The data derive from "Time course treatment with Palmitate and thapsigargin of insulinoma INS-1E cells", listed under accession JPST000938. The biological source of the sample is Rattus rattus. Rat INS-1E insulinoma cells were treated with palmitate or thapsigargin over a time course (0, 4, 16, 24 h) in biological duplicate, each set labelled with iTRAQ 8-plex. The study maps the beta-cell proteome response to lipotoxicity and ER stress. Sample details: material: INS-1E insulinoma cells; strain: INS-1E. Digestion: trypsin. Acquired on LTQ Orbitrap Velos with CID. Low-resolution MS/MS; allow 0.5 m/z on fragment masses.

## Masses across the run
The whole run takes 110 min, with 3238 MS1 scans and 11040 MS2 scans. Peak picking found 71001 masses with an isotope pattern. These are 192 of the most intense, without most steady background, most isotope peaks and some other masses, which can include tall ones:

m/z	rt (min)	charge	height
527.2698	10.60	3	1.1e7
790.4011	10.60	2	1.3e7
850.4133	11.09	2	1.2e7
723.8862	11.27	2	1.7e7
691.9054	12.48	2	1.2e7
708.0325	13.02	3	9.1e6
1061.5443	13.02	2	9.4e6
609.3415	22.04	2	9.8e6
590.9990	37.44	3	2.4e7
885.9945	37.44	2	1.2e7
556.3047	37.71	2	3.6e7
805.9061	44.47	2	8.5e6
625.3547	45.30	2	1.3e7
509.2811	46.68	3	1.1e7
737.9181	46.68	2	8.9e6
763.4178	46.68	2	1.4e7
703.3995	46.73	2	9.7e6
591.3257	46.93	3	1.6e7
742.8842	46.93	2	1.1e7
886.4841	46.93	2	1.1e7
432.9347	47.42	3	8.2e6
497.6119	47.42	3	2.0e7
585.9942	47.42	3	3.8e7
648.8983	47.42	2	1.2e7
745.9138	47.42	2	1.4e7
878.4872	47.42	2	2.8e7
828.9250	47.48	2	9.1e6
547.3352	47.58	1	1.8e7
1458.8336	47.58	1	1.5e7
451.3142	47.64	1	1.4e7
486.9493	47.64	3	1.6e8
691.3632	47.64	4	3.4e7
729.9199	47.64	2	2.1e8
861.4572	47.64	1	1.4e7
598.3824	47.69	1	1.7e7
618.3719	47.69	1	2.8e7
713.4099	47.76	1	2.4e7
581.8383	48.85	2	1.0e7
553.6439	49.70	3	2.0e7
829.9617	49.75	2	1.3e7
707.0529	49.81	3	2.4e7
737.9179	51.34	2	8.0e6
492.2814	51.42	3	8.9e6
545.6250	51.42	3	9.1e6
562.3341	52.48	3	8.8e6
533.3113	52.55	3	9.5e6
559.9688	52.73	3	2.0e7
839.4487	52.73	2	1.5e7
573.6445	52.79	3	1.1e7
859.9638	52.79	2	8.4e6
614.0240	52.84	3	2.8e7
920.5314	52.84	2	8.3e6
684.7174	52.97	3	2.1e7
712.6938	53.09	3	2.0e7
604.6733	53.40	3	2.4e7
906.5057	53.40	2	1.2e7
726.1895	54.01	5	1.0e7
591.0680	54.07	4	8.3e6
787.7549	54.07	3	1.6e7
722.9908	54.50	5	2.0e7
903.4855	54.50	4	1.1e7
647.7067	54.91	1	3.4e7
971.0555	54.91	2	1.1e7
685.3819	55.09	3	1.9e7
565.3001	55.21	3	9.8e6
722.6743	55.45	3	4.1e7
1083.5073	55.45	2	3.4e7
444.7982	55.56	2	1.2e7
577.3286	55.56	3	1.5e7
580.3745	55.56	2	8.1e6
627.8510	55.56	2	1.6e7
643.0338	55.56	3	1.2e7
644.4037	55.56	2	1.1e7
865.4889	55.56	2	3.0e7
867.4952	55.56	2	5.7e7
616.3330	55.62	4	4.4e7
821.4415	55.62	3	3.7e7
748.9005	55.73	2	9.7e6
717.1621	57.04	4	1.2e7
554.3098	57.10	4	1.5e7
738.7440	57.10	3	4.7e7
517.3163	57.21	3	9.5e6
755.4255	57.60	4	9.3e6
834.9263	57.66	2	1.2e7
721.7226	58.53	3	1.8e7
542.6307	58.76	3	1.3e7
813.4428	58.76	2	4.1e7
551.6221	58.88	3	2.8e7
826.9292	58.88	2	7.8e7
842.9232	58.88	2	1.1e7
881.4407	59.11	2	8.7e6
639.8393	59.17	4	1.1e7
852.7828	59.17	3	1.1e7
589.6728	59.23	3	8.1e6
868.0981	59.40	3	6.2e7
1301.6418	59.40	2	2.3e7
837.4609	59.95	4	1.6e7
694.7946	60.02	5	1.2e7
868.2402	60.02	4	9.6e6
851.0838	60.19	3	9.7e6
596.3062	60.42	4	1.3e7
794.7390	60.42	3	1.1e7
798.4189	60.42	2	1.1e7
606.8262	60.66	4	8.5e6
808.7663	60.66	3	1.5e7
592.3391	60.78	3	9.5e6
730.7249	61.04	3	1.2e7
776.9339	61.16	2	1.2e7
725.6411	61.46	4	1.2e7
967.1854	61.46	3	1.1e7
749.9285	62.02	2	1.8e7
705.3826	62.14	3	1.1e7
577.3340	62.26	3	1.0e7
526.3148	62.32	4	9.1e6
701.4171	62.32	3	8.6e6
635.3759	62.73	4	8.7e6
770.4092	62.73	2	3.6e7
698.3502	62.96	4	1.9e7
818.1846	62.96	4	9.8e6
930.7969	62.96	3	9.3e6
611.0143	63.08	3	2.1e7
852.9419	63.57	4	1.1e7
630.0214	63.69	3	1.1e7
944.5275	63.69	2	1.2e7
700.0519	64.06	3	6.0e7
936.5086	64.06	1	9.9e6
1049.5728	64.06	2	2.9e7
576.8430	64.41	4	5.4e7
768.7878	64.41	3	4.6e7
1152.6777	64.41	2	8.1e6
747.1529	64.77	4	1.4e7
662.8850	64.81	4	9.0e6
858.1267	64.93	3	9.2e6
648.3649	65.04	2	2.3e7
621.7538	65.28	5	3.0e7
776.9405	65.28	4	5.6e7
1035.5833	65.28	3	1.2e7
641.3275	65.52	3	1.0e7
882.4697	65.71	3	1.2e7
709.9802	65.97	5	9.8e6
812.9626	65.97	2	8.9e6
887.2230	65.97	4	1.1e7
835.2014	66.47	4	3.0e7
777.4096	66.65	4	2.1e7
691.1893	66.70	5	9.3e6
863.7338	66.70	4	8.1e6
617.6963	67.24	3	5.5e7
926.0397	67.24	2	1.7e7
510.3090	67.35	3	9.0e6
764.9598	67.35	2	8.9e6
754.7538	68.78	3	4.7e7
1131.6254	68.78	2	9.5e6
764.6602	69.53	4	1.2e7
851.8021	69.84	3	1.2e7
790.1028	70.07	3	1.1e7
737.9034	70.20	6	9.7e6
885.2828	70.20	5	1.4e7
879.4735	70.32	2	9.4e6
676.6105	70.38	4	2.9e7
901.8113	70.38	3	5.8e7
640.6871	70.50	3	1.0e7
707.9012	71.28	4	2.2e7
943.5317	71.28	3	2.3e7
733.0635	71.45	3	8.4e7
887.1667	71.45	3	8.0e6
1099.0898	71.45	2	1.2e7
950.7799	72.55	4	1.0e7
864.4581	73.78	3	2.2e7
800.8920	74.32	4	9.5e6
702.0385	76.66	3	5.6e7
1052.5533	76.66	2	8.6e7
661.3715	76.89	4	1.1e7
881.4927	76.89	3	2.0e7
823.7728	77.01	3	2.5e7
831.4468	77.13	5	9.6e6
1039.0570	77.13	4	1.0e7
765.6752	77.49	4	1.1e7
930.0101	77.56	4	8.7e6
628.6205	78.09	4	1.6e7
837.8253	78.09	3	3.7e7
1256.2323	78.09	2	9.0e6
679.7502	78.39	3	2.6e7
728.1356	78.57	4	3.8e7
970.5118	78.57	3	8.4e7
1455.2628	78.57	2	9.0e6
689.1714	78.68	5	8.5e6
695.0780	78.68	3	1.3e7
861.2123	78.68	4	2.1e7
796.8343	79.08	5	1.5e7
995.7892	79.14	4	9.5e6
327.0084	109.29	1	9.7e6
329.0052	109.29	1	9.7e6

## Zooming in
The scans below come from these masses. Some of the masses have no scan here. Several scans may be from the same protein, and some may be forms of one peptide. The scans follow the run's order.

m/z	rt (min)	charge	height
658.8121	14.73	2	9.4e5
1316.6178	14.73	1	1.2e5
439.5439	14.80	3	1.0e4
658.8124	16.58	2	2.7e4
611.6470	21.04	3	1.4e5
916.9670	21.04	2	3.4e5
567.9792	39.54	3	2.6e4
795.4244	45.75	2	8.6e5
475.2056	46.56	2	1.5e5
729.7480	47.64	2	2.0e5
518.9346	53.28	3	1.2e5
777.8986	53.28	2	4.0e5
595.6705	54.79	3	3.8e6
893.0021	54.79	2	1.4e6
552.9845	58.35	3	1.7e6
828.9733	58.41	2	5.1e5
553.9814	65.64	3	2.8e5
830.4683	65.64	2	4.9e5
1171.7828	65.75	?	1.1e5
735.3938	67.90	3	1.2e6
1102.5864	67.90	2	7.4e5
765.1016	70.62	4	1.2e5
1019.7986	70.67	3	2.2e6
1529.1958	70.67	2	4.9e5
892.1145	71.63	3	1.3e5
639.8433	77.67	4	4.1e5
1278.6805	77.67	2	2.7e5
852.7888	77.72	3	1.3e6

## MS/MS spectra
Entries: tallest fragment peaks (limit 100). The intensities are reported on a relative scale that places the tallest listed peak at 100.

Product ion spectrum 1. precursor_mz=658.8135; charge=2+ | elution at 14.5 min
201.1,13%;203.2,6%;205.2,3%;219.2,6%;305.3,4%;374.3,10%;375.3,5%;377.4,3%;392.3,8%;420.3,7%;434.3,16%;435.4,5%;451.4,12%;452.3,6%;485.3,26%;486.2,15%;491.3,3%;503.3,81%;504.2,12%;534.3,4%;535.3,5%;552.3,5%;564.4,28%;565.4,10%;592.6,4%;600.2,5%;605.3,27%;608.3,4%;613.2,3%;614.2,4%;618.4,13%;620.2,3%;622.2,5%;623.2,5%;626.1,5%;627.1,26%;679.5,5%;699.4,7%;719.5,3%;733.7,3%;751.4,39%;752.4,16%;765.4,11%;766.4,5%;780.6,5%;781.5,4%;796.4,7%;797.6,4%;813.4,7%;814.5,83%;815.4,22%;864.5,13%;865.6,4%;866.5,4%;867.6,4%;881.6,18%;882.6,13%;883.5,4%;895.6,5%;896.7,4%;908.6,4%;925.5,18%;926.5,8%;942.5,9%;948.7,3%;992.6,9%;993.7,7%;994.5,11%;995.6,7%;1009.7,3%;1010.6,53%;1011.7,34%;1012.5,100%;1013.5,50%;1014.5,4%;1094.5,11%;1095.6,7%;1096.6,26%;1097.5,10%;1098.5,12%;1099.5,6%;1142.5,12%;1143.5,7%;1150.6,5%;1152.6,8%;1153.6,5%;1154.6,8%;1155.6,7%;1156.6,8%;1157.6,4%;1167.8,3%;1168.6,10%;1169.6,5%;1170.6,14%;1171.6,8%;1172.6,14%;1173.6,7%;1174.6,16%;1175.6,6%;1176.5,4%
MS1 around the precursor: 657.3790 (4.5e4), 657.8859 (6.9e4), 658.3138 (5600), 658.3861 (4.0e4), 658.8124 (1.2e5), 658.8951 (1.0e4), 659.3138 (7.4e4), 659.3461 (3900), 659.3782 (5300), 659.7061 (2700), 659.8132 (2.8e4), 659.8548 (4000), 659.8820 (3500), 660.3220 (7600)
Ions assigned:
375.3  y3
392.3  b1
503.3  y4
504.2  y4 isotope
534.3  b2-H2O
552.3  b2
618.4  y5
699.4  b3
765.4  y6
766.4  y6 isotope
796.4  b4-H2O
797.6  b4-H2O isotope
814.5  b4
815.4  b4 isotope
925.5  y7
926.5  y7 isotope
942.5  b5
1142.5  b7
1143.5  b7 isotope
Peptide matches:
* [+304.2054]-SC[+57.0215]FDQAER [99%]
From: Isoform 2 of Elongation factor 1-delta (Eef1d, Q68FR9-2, Rattus norvegicus) (or a close relative)

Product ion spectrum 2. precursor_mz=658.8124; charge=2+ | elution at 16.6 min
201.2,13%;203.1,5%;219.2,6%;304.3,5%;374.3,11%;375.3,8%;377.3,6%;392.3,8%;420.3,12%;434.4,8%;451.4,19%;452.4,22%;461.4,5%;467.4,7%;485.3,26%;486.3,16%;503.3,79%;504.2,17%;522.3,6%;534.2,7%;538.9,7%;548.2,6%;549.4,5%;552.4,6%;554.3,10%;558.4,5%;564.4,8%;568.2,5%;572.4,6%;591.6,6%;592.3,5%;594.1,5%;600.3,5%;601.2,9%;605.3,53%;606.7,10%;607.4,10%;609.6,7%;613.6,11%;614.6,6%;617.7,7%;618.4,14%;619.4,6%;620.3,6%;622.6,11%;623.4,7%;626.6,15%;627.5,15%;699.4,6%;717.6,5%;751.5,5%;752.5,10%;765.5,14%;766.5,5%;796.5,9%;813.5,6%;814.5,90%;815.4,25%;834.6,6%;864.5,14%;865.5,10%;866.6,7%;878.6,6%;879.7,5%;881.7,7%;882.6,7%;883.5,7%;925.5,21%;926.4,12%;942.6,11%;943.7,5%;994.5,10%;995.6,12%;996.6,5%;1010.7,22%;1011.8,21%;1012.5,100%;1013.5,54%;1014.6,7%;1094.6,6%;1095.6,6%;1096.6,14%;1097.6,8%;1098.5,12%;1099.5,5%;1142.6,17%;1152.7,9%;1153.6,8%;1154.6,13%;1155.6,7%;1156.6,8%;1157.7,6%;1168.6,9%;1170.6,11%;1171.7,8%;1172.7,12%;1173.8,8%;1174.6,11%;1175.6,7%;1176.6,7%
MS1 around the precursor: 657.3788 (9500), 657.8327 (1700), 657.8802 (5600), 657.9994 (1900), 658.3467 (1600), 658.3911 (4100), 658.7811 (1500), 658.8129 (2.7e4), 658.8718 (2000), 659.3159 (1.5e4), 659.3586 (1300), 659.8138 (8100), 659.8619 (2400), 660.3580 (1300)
The same precursor as scan 1, but 2 min later. Shared peaks include scan 1's b3, b4, b5, b7, y4, y5, y6 and y7.
Ions assigned:
304.3  y2
392.3  b1
485.3  y4-H2O
503.3  y4
504.2  y4 isotope
552.4  b2
600.3  y5-H2O
618.4  y5
619.4  y5 isotope
699.4  b3
765.5  y6
766.5  y6 isotope
796.5  b4-H2O
814.5  b4
815.4  b4 isotope
925.5  y7
926.4  y7 isotope
942.6  b5
943.7  b5 isotope
995.6  b6-H2O
1142.6  b7
Peptide matches:
* [+304.2054]-SC[+57.0215]FDQAER [99%]
From: Isoform 2 of Elongation factor 1-delta (Eef1d, Q68FR9-2, Rattus norvegicus) (or a close relative)

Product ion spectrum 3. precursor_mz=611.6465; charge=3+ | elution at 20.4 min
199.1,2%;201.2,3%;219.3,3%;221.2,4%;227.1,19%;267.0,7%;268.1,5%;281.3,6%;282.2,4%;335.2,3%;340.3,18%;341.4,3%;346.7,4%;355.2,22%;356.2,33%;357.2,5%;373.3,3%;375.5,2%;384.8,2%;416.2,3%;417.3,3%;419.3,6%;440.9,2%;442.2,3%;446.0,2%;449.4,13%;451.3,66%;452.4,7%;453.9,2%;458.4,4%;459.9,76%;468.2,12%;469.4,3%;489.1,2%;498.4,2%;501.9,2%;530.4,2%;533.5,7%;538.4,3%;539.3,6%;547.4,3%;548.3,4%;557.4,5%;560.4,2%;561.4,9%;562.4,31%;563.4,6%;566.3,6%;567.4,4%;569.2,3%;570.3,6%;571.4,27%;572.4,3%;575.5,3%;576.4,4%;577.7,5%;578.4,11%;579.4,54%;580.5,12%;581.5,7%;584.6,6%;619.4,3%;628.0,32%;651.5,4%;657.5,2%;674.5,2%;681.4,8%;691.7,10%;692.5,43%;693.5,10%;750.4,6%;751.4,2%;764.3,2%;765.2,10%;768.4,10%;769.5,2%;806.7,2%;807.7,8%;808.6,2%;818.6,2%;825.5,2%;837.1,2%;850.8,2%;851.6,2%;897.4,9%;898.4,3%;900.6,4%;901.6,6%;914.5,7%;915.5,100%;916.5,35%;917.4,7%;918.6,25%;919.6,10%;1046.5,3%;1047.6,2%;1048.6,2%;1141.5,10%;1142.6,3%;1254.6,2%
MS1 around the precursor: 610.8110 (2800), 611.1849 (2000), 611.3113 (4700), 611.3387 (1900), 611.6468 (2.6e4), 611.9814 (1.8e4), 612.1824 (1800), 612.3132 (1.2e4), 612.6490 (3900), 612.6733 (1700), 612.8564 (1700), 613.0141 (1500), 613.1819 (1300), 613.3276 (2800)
Ions assigned:
419.3  b1
449.4  b5-H2O^2+
451.3  y1
452.4  y1 isotope
459.9  y5^2+
533.5  y6^2+
538.4  a2
548.3  b2-H2O
561.4  y2-H2O
562.4  b7-H2O^2+ or y2-NH3
566.3  b2
571.4  b7^2+
579.4  y2
580.5  y2 isotope
628.0  b8^2+
674.5  y3-H2O
681.4  b3
691.7  b9^2+
692.5  y3
693.5  y3 isotope
750.4  b4-H2O
768.4  b4
769.5  b4 isotope
897.4  b5-H2O
915.5  b5
916.5  b5 isotope
918.6  y5
919.6  y5 isotope
1141.5  b7
1142.6  b7 isotope
1254.6  b8
Peptide matches:
* [+304.2054]-NM[+15.9949]DSM[+15.9949]PELQK[+304.2054] [99%]
From: Regulator of nonsense transcripts 1 (Upf1, A0A0U1RS25, Rattus norvegicus)

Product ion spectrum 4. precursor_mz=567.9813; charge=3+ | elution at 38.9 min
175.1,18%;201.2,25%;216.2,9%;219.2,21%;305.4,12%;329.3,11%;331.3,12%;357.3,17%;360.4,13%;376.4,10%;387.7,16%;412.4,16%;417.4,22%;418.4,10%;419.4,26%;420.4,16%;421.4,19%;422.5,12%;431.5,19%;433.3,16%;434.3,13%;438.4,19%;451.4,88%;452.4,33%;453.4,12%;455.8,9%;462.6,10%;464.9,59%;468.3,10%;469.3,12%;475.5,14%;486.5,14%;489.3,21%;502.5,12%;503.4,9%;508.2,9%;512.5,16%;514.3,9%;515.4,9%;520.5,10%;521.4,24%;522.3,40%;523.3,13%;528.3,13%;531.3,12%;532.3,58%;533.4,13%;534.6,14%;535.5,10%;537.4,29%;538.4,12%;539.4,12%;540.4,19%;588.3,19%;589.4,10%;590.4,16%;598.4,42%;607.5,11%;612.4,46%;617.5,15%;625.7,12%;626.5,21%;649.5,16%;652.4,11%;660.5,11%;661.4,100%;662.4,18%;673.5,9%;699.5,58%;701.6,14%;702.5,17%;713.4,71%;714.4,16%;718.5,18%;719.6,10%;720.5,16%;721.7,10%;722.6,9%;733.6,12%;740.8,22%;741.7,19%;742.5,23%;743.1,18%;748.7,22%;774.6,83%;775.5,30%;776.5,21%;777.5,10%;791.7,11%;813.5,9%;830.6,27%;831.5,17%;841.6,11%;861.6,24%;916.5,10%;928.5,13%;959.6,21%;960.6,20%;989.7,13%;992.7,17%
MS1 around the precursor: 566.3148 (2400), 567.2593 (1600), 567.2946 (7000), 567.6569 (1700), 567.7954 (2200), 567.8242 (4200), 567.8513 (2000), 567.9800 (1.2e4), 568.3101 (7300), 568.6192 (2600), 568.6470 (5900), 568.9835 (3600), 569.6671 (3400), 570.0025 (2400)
Ions assigned:
419.4  b1
421.4  y4^2+
431.5  b5^2+
433.3  y1-H2O
451.4  y1
452.4  y1 isotope
464.9  y5^2+
521.4  y6^2+
532.3  b2
533.4  b2 isotope
598.4  y2
626.5  b8^2+
661.4  b3
662.4  b3 isotope
713.4  y3
714.4  y3 isotope
774.6  b4
775.5  b4 isotope
861.6  b5
928.5  y5
989.7  b6
Peptide matches:
* [+304.2054]-NLELSQDM[+15.9949]K[+304.2054] [99%]
From: Protein phosphatase 1 regulatory subunit 21 (Ppp1r21, F1LYZ8, Rattus norvegicus)

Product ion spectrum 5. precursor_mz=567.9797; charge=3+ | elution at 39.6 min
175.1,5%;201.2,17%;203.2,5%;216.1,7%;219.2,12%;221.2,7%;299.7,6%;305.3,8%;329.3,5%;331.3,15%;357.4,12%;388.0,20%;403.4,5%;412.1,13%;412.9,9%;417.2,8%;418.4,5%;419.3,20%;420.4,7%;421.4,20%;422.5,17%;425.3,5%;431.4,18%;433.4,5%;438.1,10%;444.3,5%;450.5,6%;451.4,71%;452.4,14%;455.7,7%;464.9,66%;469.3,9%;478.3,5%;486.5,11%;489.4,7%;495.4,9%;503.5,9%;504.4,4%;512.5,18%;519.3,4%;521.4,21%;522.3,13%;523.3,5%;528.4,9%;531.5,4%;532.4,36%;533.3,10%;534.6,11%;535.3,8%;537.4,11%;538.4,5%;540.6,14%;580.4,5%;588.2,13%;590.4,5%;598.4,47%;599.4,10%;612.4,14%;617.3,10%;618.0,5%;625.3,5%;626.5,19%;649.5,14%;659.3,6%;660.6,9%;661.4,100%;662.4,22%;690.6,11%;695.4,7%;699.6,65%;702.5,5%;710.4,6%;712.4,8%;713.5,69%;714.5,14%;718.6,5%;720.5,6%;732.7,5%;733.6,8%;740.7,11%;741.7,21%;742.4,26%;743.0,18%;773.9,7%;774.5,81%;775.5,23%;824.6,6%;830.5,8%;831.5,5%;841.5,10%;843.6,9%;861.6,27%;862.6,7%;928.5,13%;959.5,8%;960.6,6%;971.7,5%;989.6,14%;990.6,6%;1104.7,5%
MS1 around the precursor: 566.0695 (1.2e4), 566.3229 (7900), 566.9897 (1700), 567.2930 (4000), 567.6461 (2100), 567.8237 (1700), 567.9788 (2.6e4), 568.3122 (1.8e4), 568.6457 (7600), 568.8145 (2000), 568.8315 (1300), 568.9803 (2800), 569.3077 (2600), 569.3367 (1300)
Same precursor as scan 4. Shared peaks include scan 4's b8^2+, y1, y2, y3, y4^2+, y5, y5^2+ and y6^2+.
Ions assigned:
357.4  y3^2+
388.0  b4^2+
419.3  b1
420.4  b1 isotope
421.4  y4^2+
431.4  b5^2+
433.4  y1-H2O
451.4  y1
452.4  y1 isotope
464.9  y5^2+
486.5  b6-H2O^2+
495.4  b6^2+
512.5  y6-H2O^2+
521.4  y6^2+
532.4  b2
533.3  b2 isotope
580.4  y2-H2O
598.4  y2
599.4  y2 isotope
626.5  b8^2+
661.4  b3
662.4  b3 isotope
695.4  y3-H2O
713.5  y3
714.5  y3 isotope
774.5  b4
775.5  b4 isotope
841.5  y4
843.6  b5-H2O
861.6  b5
862.6  b5 isotope
928.5  y5
971.7  b6-H2O
989.6  b6
990.6  b6 isotope
1104.7  b7
Peptide matches:
* [+304.2054]-NLELSQDM[+15.9949]K[+304.2054] [99%]
From: Protein phosphatase 1 regulatory subunit 21 (Ppp1r21, F1LYZ8, Rattus norvegicus)

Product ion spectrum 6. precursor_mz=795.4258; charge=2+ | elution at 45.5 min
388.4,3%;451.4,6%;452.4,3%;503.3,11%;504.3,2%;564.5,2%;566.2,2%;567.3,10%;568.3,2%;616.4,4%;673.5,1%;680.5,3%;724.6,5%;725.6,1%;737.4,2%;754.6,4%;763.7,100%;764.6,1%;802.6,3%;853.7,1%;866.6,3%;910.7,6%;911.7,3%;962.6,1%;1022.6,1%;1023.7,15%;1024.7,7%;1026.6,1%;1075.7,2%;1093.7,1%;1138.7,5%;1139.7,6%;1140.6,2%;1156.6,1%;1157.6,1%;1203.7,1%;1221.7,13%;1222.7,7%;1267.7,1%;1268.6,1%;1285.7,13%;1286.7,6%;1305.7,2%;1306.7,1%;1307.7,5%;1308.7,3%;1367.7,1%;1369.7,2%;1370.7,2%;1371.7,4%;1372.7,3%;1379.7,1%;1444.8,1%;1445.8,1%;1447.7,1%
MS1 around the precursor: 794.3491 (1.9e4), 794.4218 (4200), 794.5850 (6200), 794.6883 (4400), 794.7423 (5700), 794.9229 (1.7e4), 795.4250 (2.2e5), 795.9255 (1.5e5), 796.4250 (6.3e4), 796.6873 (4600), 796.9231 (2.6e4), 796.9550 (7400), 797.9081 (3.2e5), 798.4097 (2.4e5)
Ions assigned:
451.4  y1
503.3  y6-H2O^2+
564.5  y2
567.3  b2
568.3  b2 isotope
680.5  b3
724.6  y3
725.6  y3 isotope
866.6  b5
910.7  y5
911.7  y5 isotope
1023.7  y6
1024.7  y6 isotope
1026.6  b6
1138.7  y7
1139.7  b7
1140.6  b7 isotope
Peptide matches:
* [+304.2054]-M[+15.9949]DLGEC[+57.0215]LK[+304.2054] [99%]
From: RNA-binding protein Luc7-like (Luc7l2, B2RYP6, Rattus norvegicus)

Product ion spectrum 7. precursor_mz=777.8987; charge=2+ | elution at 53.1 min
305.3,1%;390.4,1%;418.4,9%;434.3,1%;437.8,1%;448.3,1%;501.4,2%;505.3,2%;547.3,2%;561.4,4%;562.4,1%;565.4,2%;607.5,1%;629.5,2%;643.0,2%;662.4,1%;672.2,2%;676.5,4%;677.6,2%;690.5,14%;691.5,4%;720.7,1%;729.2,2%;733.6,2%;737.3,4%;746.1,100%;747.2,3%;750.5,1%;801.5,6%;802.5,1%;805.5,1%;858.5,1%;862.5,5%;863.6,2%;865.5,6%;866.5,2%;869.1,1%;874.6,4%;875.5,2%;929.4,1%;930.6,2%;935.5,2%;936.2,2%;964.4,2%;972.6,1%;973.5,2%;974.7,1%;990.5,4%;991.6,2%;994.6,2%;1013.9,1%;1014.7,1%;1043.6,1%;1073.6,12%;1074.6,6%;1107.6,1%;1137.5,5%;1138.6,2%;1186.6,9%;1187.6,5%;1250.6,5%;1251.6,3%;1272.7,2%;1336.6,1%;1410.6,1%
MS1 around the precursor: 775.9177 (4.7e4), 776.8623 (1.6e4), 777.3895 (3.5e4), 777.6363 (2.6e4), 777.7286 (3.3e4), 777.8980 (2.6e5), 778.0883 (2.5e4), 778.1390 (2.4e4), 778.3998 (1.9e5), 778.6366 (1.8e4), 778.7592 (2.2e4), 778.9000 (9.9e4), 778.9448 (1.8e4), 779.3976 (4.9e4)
Ions assigned:
418.4  b1
561.4  y4
562.4  y4 isotope
676.5  b3-NH3
677.6  b3-NH3 isotope
690.5  y5
691.5  y5 isotope
862.5  y7
863.6  y7 isotope
865.5  b5
866.5  b5 isotope
973.5  y8-NH3
974.7  y8-NH3 isotope
990.5  y8
991.6  y8 isotope
994.6  b6
1137.5  y9
1138.6  y9 isotope
1250.6  b8-NH3
1251.6  b8-NH3 isotope
Peptide matches:
* [+304.2054]-LM[+15.9949]QGDEIC[+57.0215]LR [99%]
From: Regulator of nonsense transcripts 1 (Upf1, A0A0U1RS25, Rattus norvegicus)

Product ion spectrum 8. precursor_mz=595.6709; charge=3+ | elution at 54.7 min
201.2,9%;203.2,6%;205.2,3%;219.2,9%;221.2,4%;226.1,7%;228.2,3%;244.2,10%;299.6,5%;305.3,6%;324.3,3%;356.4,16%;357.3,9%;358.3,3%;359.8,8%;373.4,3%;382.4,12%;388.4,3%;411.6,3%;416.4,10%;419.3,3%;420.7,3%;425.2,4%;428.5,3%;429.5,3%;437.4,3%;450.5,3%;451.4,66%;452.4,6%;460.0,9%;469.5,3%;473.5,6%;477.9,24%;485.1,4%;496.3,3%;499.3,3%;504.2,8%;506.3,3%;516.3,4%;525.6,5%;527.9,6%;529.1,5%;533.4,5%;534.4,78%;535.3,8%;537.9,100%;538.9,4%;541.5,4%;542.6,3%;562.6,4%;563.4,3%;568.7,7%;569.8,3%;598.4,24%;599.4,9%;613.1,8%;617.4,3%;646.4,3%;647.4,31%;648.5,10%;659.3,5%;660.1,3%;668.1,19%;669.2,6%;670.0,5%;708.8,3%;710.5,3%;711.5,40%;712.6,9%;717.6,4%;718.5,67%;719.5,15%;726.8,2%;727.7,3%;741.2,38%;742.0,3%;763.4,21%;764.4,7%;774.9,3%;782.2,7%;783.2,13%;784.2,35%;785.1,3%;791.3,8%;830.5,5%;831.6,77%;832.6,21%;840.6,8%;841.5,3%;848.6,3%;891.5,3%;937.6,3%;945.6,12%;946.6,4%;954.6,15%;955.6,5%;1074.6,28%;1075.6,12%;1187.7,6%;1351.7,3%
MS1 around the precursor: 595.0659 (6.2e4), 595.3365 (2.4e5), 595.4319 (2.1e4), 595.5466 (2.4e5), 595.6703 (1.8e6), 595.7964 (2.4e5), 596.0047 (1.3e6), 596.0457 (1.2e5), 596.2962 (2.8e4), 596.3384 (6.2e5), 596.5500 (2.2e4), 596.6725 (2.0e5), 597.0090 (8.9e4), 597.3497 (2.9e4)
Ions assigned:
356.4  y3^2+
416.4  b5^2+
419.3  b1
451.4  y1
452.4  y1 isotope
473.5  b6^2+
477.9  y5^2+
516.3  b2-H2O
534.4  b2 or y6^2+
537.9  b7^2+
598.4  y2
599.4  y2 isotope
647.4  b3
648.5  b3 isotope
668.1  b9^2+
711.5  y3
712.6  y3 isotope
718.5  b4
719.5  b4 isotope
831.6  b5
832.6  b5 isotope
840.6  y4
841.5  y4 isotope
945.6  b6
946.6  b6 isotope
954.6  y5
955.6  y5 isotope
1074.6  b7
1075.6  b7 isotope
1187.7  b8
Peptide matches:
* [+304.2054]-NDIAINELM[+15.9949]K[+304.2054] [99%]
From: Proteasome 26S subunit, non-ATPase 7 (Psmd7, D4AEH3, Rattus norvegicus)

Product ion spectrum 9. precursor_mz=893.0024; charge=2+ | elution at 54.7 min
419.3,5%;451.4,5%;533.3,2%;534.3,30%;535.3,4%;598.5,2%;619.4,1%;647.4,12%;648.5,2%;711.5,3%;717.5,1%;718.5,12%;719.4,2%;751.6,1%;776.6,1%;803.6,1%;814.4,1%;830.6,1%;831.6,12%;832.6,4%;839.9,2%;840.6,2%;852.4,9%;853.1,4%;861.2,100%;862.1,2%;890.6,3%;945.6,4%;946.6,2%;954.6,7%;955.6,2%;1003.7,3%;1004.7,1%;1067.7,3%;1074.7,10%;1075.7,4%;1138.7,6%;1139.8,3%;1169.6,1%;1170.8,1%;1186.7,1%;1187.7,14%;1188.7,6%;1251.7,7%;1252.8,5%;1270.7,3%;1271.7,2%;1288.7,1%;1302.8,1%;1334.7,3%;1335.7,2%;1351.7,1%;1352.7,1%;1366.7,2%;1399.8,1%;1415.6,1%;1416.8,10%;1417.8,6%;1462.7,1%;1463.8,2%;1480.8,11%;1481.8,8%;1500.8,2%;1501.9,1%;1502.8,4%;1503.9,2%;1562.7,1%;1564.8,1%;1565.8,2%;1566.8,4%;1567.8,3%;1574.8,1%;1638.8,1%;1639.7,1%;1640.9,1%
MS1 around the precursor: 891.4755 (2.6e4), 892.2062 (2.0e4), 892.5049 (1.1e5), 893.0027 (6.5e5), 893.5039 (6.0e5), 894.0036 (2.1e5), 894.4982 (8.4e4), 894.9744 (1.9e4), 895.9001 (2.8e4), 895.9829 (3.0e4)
Same neutral mass as scan 8, at another charge and at about the same time. The peaks in common include that scan's b5, b6, b7, b8, y1, y2, y3 and y5.
Ions assigned:
419.3  b1
451.4  y1
534.3  b2
535.3  b2 isotope
598.5  y2
647.4  b3
648.5  b3 isotope
711.5  y3
718.5  b4
719.4  b4 isotope
831.6  b5
832.6  b5 isotope
945.6  b6
946.6  b6 isotope
954.6  y5
955.6  y5 isotope
1067.7  y6
1074.7  b7
1075.7  b7 isotope
1138.7  y7
1139.8  y7 isotope
1187.7  b8
1188.7  b8 isotope
1251.7  y8
1252.8  y8 isotope
1334.7  b9
1335.7  b9 isotope
1366.7  y9
Peptide matches:
* [+304.2054]-NDIAINELM[+15.9949]K[+304.2054] [99%]
From: Proteasome 26S subunit, non-ATPase 7 (Psmd7, D4AEH3, Rattus norvegicus)

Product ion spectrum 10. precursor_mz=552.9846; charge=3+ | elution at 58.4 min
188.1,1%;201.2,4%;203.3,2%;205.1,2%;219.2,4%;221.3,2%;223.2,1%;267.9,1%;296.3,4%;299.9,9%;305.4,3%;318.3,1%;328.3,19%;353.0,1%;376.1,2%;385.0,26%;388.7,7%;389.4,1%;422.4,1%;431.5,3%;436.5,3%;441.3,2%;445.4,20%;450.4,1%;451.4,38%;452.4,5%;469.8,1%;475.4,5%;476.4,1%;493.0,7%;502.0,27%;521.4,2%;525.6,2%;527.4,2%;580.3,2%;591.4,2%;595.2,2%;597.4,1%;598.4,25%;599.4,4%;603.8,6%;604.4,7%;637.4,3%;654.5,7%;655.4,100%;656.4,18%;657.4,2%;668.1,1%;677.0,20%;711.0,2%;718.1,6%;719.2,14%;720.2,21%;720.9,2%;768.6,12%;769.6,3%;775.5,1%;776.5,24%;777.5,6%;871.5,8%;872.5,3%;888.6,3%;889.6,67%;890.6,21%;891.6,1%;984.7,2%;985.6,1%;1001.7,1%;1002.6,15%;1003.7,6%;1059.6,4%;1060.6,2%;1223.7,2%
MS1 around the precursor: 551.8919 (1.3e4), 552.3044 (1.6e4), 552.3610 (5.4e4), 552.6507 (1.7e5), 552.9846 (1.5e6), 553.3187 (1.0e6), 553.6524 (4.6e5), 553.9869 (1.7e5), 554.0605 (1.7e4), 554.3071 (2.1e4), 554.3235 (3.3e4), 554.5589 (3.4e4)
Ions assigned:
299.9  y2^2+
328.3  y3^2+
385.0  y4^2+
436.5  b6-H2O^2+
445.4  b6^2+
451.4  y1
452.4  y1 isotope
475.4  b2
476.4  b2 isotope
493.0  b7-H2O^2+
502.0  b7^2+
527.4  y7^2+
598.4  y2
599.4  y2 isotope
604.4  b3
637.4  y3-H2O
655.4  y3
656.4  y3 isotope
768.6  y4
769.6  y4 isotope
776.5  b5
777.5  b5 isotope
871.5  b6-H2O
872.5  b6-H2O isotope
889.6  b6
890.6  b6 isotope
984.7  b7-H2O
985.6  b7-H2O isotope
1002.6  b7
1003.7  b7 isotope
1059.6  b8
1060.6  b8 isotope
Peptide matches:
* [+304.2054]-GLEDGLLGM[+15.9949]K[+304.2054] [99%]
From: peptidylprolyl isomerase (Fkbp15, A0A8I6A7U0, Rattus norvegicus)

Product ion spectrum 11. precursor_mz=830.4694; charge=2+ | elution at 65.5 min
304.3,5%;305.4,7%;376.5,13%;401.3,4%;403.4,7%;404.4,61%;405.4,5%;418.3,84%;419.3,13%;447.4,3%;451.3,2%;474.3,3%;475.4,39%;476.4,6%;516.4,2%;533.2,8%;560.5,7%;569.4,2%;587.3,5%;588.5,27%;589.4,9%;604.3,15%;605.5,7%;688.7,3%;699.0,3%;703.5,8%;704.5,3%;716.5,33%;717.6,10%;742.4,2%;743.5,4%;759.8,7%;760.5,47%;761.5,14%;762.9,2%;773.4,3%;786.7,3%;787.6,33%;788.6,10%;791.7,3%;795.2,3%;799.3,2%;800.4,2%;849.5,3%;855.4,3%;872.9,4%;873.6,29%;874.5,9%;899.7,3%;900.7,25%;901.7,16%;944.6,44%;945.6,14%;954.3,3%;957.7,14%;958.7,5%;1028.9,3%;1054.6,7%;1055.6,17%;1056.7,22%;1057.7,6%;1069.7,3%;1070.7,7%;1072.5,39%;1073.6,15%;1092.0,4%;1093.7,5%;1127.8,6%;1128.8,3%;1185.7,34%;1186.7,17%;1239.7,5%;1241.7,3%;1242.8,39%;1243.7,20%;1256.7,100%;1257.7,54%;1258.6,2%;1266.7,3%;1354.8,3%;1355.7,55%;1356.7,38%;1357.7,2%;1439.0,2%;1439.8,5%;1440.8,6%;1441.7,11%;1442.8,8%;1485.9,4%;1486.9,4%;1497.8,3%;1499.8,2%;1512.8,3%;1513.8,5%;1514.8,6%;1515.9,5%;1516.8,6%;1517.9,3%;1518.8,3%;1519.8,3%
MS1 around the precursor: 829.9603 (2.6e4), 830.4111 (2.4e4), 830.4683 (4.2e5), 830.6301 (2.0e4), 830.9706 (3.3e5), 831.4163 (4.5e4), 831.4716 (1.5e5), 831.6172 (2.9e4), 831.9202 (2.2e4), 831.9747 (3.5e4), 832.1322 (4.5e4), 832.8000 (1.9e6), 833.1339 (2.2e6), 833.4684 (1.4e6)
Ions assigned:
304.3  y2
376.5  a1
401.3  y4-NH3
404.4  b1
405.4  b1 isotope
418.3  y4
419.3  y4 isotope
447.4  a2
475.4  b2
476.4  b2 isotope
516.4  y5-NH3
533.2  y5
560.5  a3
587.3  y6-NH3
588.5  b3
589.4  b3 isotope
604.3  y6
605.5  y6 isotope
703.5  y7
704.5  y7 isotope
716.5  b4
717.6  b4 isotope
742.4  y8-H2O
760.5  y8
761.5  y8 isotope
787.6  b5
788.6  b5 isotope
873.6  y9
874.5  y9 isotope
900.7  b6
901.7  b6 isotope
944.6  y10
945.6  y10 isotope
957.7  b7
958.7  b7 isotope
1054.6  y11-H2O
1055.6  y11-NH3
1056.7  b8
1057.7  b8 isotope
1072.5  y11
1073.6  y11 isotope
1127.8  b9
1128.8  b9 isotope
1185.7  y12
1186.7  y12 isotope
1239.7  y13-NH3
1242.8  b10
1243.7  b10 isotope
1256.7  y13
1257.7  y13 isotope
1485.9  b13
1486.9  b13 isotope
Peptide matches:
* [+304.2054]-VALQALGVADGGER [99%]
From: Phosphatidylinositol 3-kinase regulatory subunit beta (Pik3r2, Q63788, Rattus norvegicus)

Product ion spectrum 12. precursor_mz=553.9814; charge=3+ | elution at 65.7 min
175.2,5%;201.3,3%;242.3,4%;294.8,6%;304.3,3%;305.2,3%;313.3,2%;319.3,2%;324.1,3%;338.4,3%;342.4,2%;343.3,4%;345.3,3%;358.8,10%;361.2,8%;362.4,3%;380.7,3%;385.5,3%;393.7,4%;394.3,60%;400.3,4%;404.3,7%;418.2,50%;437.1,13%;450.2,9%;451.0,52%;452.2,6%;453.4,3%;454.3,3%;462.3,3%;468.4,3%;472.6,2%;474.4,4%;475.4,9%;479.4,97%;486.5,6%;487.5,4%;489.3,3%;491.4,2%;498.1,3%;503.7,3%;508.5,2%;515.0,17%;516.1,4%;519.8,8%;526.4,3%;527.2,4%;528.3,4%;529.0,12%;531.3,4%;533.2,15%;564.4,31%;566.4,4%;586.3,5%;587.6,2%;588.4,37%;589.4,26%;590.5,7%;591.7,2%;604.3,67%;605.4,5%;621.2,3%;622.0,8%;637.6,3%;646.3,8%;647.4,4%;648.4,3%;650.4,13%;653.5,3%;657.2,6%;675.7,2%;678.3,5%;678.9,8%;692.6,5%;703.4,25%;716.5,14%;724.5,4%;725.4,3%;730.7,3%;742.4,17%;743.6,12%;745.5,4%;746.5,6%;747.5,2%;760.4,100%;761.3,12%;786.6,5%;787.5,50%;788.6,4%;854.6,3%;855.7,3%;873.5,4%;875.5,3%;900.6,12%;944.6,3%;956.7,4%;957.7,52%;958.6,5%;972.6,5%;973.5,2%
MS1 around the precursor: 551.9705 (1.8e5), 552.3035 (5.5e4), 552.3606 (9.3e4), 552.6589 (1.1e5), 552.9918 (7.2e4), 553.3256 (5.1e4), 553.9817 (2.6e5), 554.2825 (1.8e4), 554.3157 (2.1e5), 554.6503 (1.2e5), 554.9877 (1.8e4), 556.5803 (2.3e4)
Same neutral mass as scan 11, at another charge and at about the same time. The peaks in common include scan 11's b7, y2, y4, y5, y6, y7, y8 and y9.
Ions assigned:
175.2  y1
304.3  y2
358.8  b4^2+
361.2  y3
362.4  y3 isotope
380.7  y8^2+
394.3  b5^2+
400.3  y4-H2O
404.3  b1
418.2  y4
437.1  y9^2+
451.0  b6^2+
475.4  b2
479.4  b7^2+
519.8  b8-H2O^2+
529.0  b8^2+
533.2  y5
564.4  b9^2+
586.3  y6-H2O
588.4  b3
604.3  y6
605.4  y6 isotope
622.0  b10^2+
650.4  b11^2+
678.9  b12^2+
703.4  y7
716.5  b4
742.4  y8-H2O
760.4  y8
761.3  y8 isotope
787.5  b5
788.6  b5 isotope
873.5  y9
900.6  b6
957.7  b7
958.6  b7 isotope
Peptide matches:
* [+304.2054]-VALQALGVADGGER [99%]
From: Phosphatidylinositol 3-kinase regulatory subunit beta (Pik3r2, Q63788, Rattus norvegicus)

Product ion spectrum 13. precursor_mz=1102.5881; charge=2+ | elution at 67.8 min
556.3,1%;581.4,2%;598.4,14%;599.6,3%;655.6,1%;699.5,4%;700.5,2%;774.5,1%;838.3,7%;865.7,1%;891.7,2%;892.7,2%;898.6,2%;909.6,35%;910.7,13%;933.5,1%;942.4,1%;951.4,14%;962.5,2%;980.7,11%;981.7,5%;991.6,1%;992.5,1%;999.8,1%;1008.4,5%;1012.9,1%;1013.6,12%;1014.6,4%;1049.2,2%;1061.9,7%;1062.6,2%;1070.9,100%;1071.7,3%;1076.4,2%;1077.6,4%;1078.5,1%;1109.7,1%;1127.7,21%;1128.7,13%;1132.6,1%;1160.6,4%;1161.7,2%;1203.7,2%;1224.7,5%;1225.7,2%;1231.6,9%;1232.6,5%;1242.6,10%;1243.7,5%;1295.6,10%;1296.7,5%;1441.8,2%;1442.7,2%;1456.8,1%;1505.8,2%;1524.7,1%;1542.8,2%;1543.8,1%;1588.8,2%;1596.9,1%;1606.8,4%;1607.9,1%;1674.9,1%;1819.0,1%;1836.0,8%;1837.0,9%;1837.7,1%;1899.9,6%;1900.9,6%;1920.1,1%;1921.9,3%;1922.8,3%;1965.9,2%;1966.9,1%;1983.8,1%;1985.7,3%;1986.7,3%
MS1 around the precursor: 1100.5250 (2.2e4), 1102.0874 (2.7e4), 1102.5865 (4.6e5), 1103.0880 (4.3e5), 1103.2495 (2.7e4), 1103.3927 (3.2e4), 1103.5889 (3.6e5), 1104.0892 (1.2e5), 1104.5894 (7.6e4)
Ions assigned:
598.4  y5
599.6  y5 isotope
699.5  y6
700.5  y6 isotope
838.3  y12^2+
909.6  y8
910.7  y8 isotope
951.4  y14^2+
962.5  b5
980.7  y9
981.7  y9 isotope
1077.6  b6
1078.5  b6 isotope
1127.7  y10
1128.7  y10 isotope
1224.7  b7
1242.6  y11
1243.7  y11 isotope
1295.6  b8
1296.7  b8 isotope
1505.8  b10
1606.8  b11
1607.9  b11 isotope
Peptide matches:
* [+42.0106]-M[+15.9949]NPEK[+304.2054]DFAPLTPNIVR [99%]
From: Protein VAC14 homolog (Vac14, Q80W92, Rattus norvegicus)

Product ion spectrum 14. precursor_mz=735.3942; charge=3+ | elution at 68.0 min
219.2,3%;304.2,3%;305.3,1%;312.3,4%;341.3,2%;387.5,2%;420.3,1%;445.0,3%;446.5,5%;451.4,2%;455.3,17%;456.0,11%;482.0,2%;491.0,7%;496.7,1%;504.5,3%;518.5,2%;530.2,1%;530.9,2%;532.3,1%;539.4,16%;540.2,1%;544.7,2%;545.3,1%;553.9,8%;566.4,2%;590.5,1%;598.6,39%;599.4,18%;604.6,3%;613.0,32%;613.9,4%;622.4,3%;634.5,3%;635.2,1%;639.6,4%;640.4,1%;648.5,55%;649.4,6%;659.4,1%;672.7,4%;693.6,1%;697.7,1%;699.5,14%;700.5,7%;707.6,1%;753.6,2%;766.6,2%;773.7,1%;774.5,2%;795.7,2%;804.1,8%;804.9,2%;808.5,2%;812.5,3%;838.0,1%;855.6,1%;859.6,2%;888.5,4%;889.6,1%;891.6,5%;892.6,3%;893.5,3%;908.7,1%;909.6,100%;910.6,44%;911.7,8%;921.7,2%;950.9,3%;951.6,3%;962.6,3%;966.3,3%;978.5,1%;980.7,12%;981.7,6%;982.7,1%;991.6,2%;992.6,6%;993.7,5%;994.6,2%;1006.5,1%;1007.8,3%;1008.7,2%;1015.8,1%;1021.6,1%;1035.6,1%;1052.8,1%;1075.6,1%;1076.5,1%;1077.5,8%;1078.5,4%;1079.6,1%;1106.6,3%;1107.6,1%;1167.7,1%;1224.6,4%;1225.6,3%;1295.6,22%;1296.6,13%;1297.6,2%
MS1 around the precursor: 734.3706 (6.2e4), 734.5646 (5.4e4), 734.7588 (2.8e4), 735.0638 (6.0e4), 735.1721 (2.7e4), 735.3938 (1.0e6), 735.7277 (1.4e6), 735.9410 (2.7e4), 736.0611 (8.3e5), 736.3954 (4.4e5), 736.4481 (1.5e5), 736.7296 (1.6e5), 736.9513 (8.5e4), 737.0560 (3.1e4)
Same neutral mass as scan 13, at another charge and at about the same time. The peaks in common include scan 13's b6, b7, b8, y5, y6 and y9.
Ions assigned:
304.2  b2
387.5  y3
455.3  y8^2+
491.0  y9^2+
539.4  b6^2+
598.6  y5
599.4  y5 isotope
613.0  b7^2+
648.5  b8^2+
699.5  y6
700.5  y6 isotope
753.6  b10^2+
804.1  b11^2+
812.5  y7
891.6  y8-H2O
892.6  y8-H2O isotope
909.6  y8 or b13^2+
966.3  b14^2+
980.7  y9
981.7  y9 isotope
1077.5  b6
1078.5  b6 isotope
1224.6  b7
1225.6  b7 isotope
1295.6  b8
1296.6  b8 isotope
Peptide matches:
* [+42.0106]-M[+15.9949]NPEK[+304.2054]DFAPLTPNIVR [99%]
From: Protein VAC14 homolog (Vac14, Q80W92, Rattus norvegicus)

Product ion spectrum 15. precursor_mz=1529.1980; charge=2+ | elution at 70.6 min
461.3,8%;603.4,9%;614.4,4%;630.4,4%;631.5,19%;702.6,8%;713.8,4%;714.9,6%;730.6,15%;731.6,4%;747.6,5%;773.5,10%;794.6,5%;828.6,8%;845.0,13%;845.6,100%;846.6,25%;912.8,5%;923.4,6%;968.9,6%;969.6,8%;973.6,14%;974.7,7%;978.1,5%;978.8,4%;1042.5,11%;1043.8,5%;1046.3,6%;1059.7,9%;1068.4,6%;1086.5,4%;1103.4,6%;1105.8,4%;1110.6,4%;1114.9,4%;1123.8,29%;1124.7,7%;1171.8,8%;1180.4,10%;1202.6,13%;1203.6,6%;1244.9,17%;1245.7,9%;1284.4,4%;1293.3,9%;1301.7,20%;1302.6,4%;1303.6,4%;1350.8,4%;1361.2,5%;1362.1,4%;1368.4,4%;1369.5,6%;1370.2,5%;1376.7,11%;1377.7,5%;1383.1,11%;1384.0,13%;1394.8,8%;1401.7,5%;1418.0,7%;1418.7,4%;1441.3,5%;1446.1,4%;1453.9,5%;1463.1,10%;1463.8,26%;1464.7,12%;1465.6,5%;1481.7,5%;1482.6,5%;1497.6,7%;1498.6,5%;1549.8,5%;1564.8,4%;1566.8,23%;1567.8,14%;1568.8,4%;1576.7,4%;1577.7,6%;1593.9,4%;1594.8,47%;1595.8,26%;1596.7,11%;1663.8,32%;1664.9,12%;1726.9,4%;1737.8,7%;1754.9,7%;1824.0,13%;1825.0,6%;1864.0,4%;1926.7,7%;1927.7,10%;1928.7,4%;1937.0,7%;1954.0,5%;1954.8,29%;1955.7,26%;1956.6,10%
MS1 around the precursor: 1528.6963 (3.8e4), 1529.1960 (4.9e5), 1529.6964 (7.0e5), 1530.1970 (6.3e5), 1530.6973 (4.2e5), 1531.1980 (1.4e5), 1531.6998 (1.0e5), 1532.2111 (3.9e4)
Ions assigned:
461.3  b1
603.4  a3
614.4  b3-NH3
631.5  b3
702.6  a4
730.6  b4
731.6  b4 isotope
828.6  b5-NH3
845.6  b5
846.6  b5 isotope
923.4  y7-NH3
973.6  b6
974.7  b6 isotope
1059.7  b15^2+
1086.5  y8-NH3
1103.4  y8
1105.8  a7
1123.8  b16^2+
1244.9  b18^2+
1301.7  b19^2+
1303.6  y10
1376.7  b9-H2O
1394.8  b9
1463.8  b10-H2O
1481.7  b10
1482.6  b10 isotope
1566.8  a11
1576.7  y12
1594.8  b11
1595.8  b11 isotope
1663.8  y13
1664.9  y13 isotope
1726.9  a12
1737.8  b12-NH3
1754.9  b12
1824.0  b13-H2O
1937.0  b14-H2O
Peptide matches:
* [+304.2054]-RGIVDQC[+57.0215]C[+57.0215]TSIC[+57.0215]SLYQLENYC[+57.0215]N [99%]
From: Insulin-1 (Ins1, P01322, Rattus norvegicus) (or a close relative)

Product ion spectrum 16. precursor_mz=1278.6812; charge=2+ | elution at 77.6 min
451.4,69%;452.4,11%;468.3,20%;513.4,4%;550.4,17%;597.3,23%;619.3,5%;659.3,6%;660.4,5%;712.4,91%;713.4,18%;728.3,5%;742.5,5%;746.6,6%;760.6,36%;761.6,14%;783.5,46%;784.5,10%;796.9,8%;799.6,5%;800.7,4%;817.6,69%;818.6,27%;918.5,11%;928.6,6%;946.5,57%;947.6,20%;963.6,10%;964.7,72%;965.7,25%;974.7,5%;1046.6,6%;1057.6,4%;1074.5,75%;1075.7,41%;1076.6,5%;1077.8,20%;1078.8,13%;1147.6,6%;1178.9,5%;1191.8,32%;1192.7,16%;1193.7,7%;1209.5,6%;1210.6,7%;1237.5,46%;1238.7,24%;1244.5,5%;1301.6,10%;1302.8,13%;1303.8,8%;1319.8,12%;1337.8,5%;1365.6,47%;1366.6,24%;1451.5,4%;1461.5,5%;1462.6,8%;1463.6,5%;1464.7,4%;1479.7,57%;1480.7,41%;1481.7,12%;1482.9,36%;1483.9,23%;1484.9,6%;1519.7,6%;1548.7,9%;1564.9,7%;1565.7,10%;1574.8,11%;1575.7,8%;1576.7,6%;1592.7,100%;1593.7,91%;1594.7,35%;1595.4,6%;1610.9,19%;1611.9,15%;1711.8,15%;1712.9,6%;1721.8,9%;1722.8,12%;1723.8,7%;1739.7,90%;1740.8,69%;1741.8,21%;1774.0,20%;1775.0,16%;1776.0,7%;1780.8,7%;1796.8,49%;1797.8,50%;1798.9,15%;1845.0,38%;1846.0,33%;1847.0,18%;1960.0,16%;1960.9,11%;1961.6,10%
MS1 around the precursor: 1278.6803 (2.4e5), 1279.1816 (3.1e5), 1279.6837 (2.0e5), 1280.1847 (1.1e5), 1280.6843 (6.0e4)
Ions assigned:
451.4  y1
452.4  y1 isotope
468.3  b1
550.4  y2
597.3  b2
712.4  b3
713.4  b3 isotope
742.5  y4-H2O
760.6  y4
761.6  y4 isotope
783.5  b4
784.5  b4 isotope
799.6  y5-H2O
817.6  y5
818.6  y5 isotope
918.5  a5
928.6  b5-H2O
946.5  b5
964.7  y6
965.7  y6 isotope
1046.6  a6
1057.6  b6-NH3
1074.5  b6
1075.7  b6 isotope
1077.8  y7
1078.8  y7 isotope
1191.8  y8
1192.7  y8 isotope
1209.5  a7
1237.5  b7
1238.7  b7 isotope
1302.8  y9-NH3
1303.8  y9-NH3 isotope
1319.8  y9
1365.6  b8
1366.6  b8 isotope
1461.5  b9-H2O
1462.6  b9-NH3
1463.6  b9-NH3 isotope
1479.7  b9
1480.7  b9 isotope
1482.9  y10
1483.9  y10 isotope
1574.8  b10-H2O
1592.7  b10
1593.7  b10 isotope
1610.9  y11
1611.9  y11 isotope
1721.8  b11-H2O
1722.8  b11-NH3
1723.8  b11-NH3 isotope
1739.7  b11
1740.8  b11 isotope
1774.0  y12
1775.0  y12 isotope
1796.8  b12
1797.8  b12 isotope
1845.0  y13
1846.0  y13 isotope
1960.0  y14
1960.9  y14 isotope
Peptide matches:
* [+304.2054]-YEDAYQYQNIFGPLVK[+304.2054] [99%]
From: Regulator of nonsense transcripts 1 (Upf1, A0A0U1RS25, Rattus norvegicus)

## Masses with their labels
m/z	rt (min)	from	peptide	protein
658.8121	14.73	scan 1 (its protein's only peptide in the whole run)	[+304.2054]-SC[+57.0215]FDQAER	Eef1d (or a close relative) (rests on one peptide)
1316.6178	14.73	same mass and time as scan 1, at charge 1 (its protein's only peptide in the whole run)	[+304.2054]-SC[+57.0215]FDQAER	Eef1d (or a close relative) (rests on one peptide)
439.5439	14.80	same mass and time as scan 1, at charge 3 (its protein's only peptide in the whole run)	[+304.2054]-SC[+57.0215]FDQAER	Eef1d (or a close relative) (rests on one peptide)
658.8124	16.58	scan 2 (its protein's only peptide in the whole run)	[+304.2054]-SC[+57.0215]FDQAER	Eef1d (or a close relative) (rests on one peptide)
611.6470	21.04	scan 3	[+304.2054]-NM[+15.9949]DSM[+15.9949]PELQK[+304.2054]	Upf1
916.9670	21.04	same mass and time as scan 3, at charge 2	[+304.2054]-NM[+15.9949]DSM[+15.9949]PELQK[+304.2054]	Upf1
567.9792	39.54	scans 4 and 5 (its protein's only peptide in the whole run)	[+304.2054]-NLELSQDM[+15.9949]K[+304.2054]	Ppp1r21 (rests on one peptide)
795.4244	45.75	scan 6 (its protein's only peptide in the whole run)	[+304.2054]-M[+15.9949]DLGEC[+57.0215]LK[+304.2054]	Luc7l2 (rests on one peptide)
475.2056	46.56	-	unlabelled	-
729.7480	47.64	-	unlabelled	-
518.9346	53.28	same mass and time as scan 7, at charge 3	[+304.2054]-LM[+15.9949]QGDEIC[+57.0215]LR	Upf1
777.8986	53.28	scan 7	[+304.2054]-LM[+15.9949]QGDEIC[+57.0215]LR	Upf1
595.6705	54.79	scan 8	[+304.2054]-NDIAINELM[+15.9949]K[+304.2054]	Psmd7
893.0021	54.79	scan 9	[+304.2054]-NDIAINELM[+15.9949]K[+304.2054]	Psmd7
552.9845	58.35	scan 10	[+304.2054]-GLEDGLLGM[+15.9949]K[+304.2054]	Fkbp15
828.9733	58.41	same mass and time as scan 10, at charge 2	[+304.2054]-GLEDGLLGM[+15.9949]K[+304.2054]	Fkbp15
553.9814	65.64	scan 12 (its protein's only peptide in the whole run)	[+304.2054]-VALQALGVADGGER	Pik3r2 (rests on one peptide)
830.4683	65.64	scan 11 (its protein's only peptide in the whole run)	[+304.2054]-VALQALGVADGGER	Pik3r2 (rests on one peptide)
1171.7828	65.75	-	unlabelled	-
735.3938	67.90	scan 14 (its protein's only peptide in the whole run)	[+42.0106]-M[+15.9949]NPEK[+304.2054]DFAPLTPNIVR	Vac14 (rests on one peptide)
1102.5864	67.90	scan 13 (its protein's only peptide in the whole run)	[+42.0106]-M[+15.9949]NPEK[+304.2054]DFAPLTPNIVR	Vac14 (rests on one peptide)
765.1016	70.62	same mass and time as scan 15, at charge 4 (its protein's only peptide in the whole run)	[+304.2054]-RGIVDQC[+57.0215]C[+57.0215]TSIC[+57.0215]SLYQLENYC[+57.0215]N	Ins1 (or a close relative) (rests on one peptide)
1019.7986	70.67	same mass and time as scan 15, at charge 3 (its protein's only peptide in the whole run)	[+304.2054]-RGIVDQC[+57.0215]C[+57.0215]TSIC[+57.0215]SLYQLENYC[+57.0215]N	Ins1 (or a close relative) (rests on one peptide)
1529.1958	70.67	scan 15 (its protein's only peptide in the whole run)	[+304.2054]-RGIVDQC[+57.0215]C[+57.0215]TSIC[+57.0215]SLYQLENYC[+57.0215]N	Ins1 (or a close relative) (rests on one peptide)
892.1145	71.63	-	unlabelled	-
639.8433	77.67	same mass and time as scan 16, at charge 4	[+304.2054]-YEDAYQYQNIFGPLVK[+304.2054]	Upf1
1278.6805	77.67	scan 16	[+304.2054]-YEDAYQYQNIFGPLVK[+304.2054]	Upf1
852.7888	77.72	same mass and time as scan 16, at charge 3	[+304.2054]-YEDAYQYQNIFGPLVK[+304.2054]	Upf1

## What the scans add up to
- Scans 3, 7 and 16: 3 peptides of Regulator of nonsense transcripts 1 (Upf1, A0A0U1RS25, Rattus norvegicus). These scans cover residues 291-306, 362-371 and 573-582 of its 1124 residues.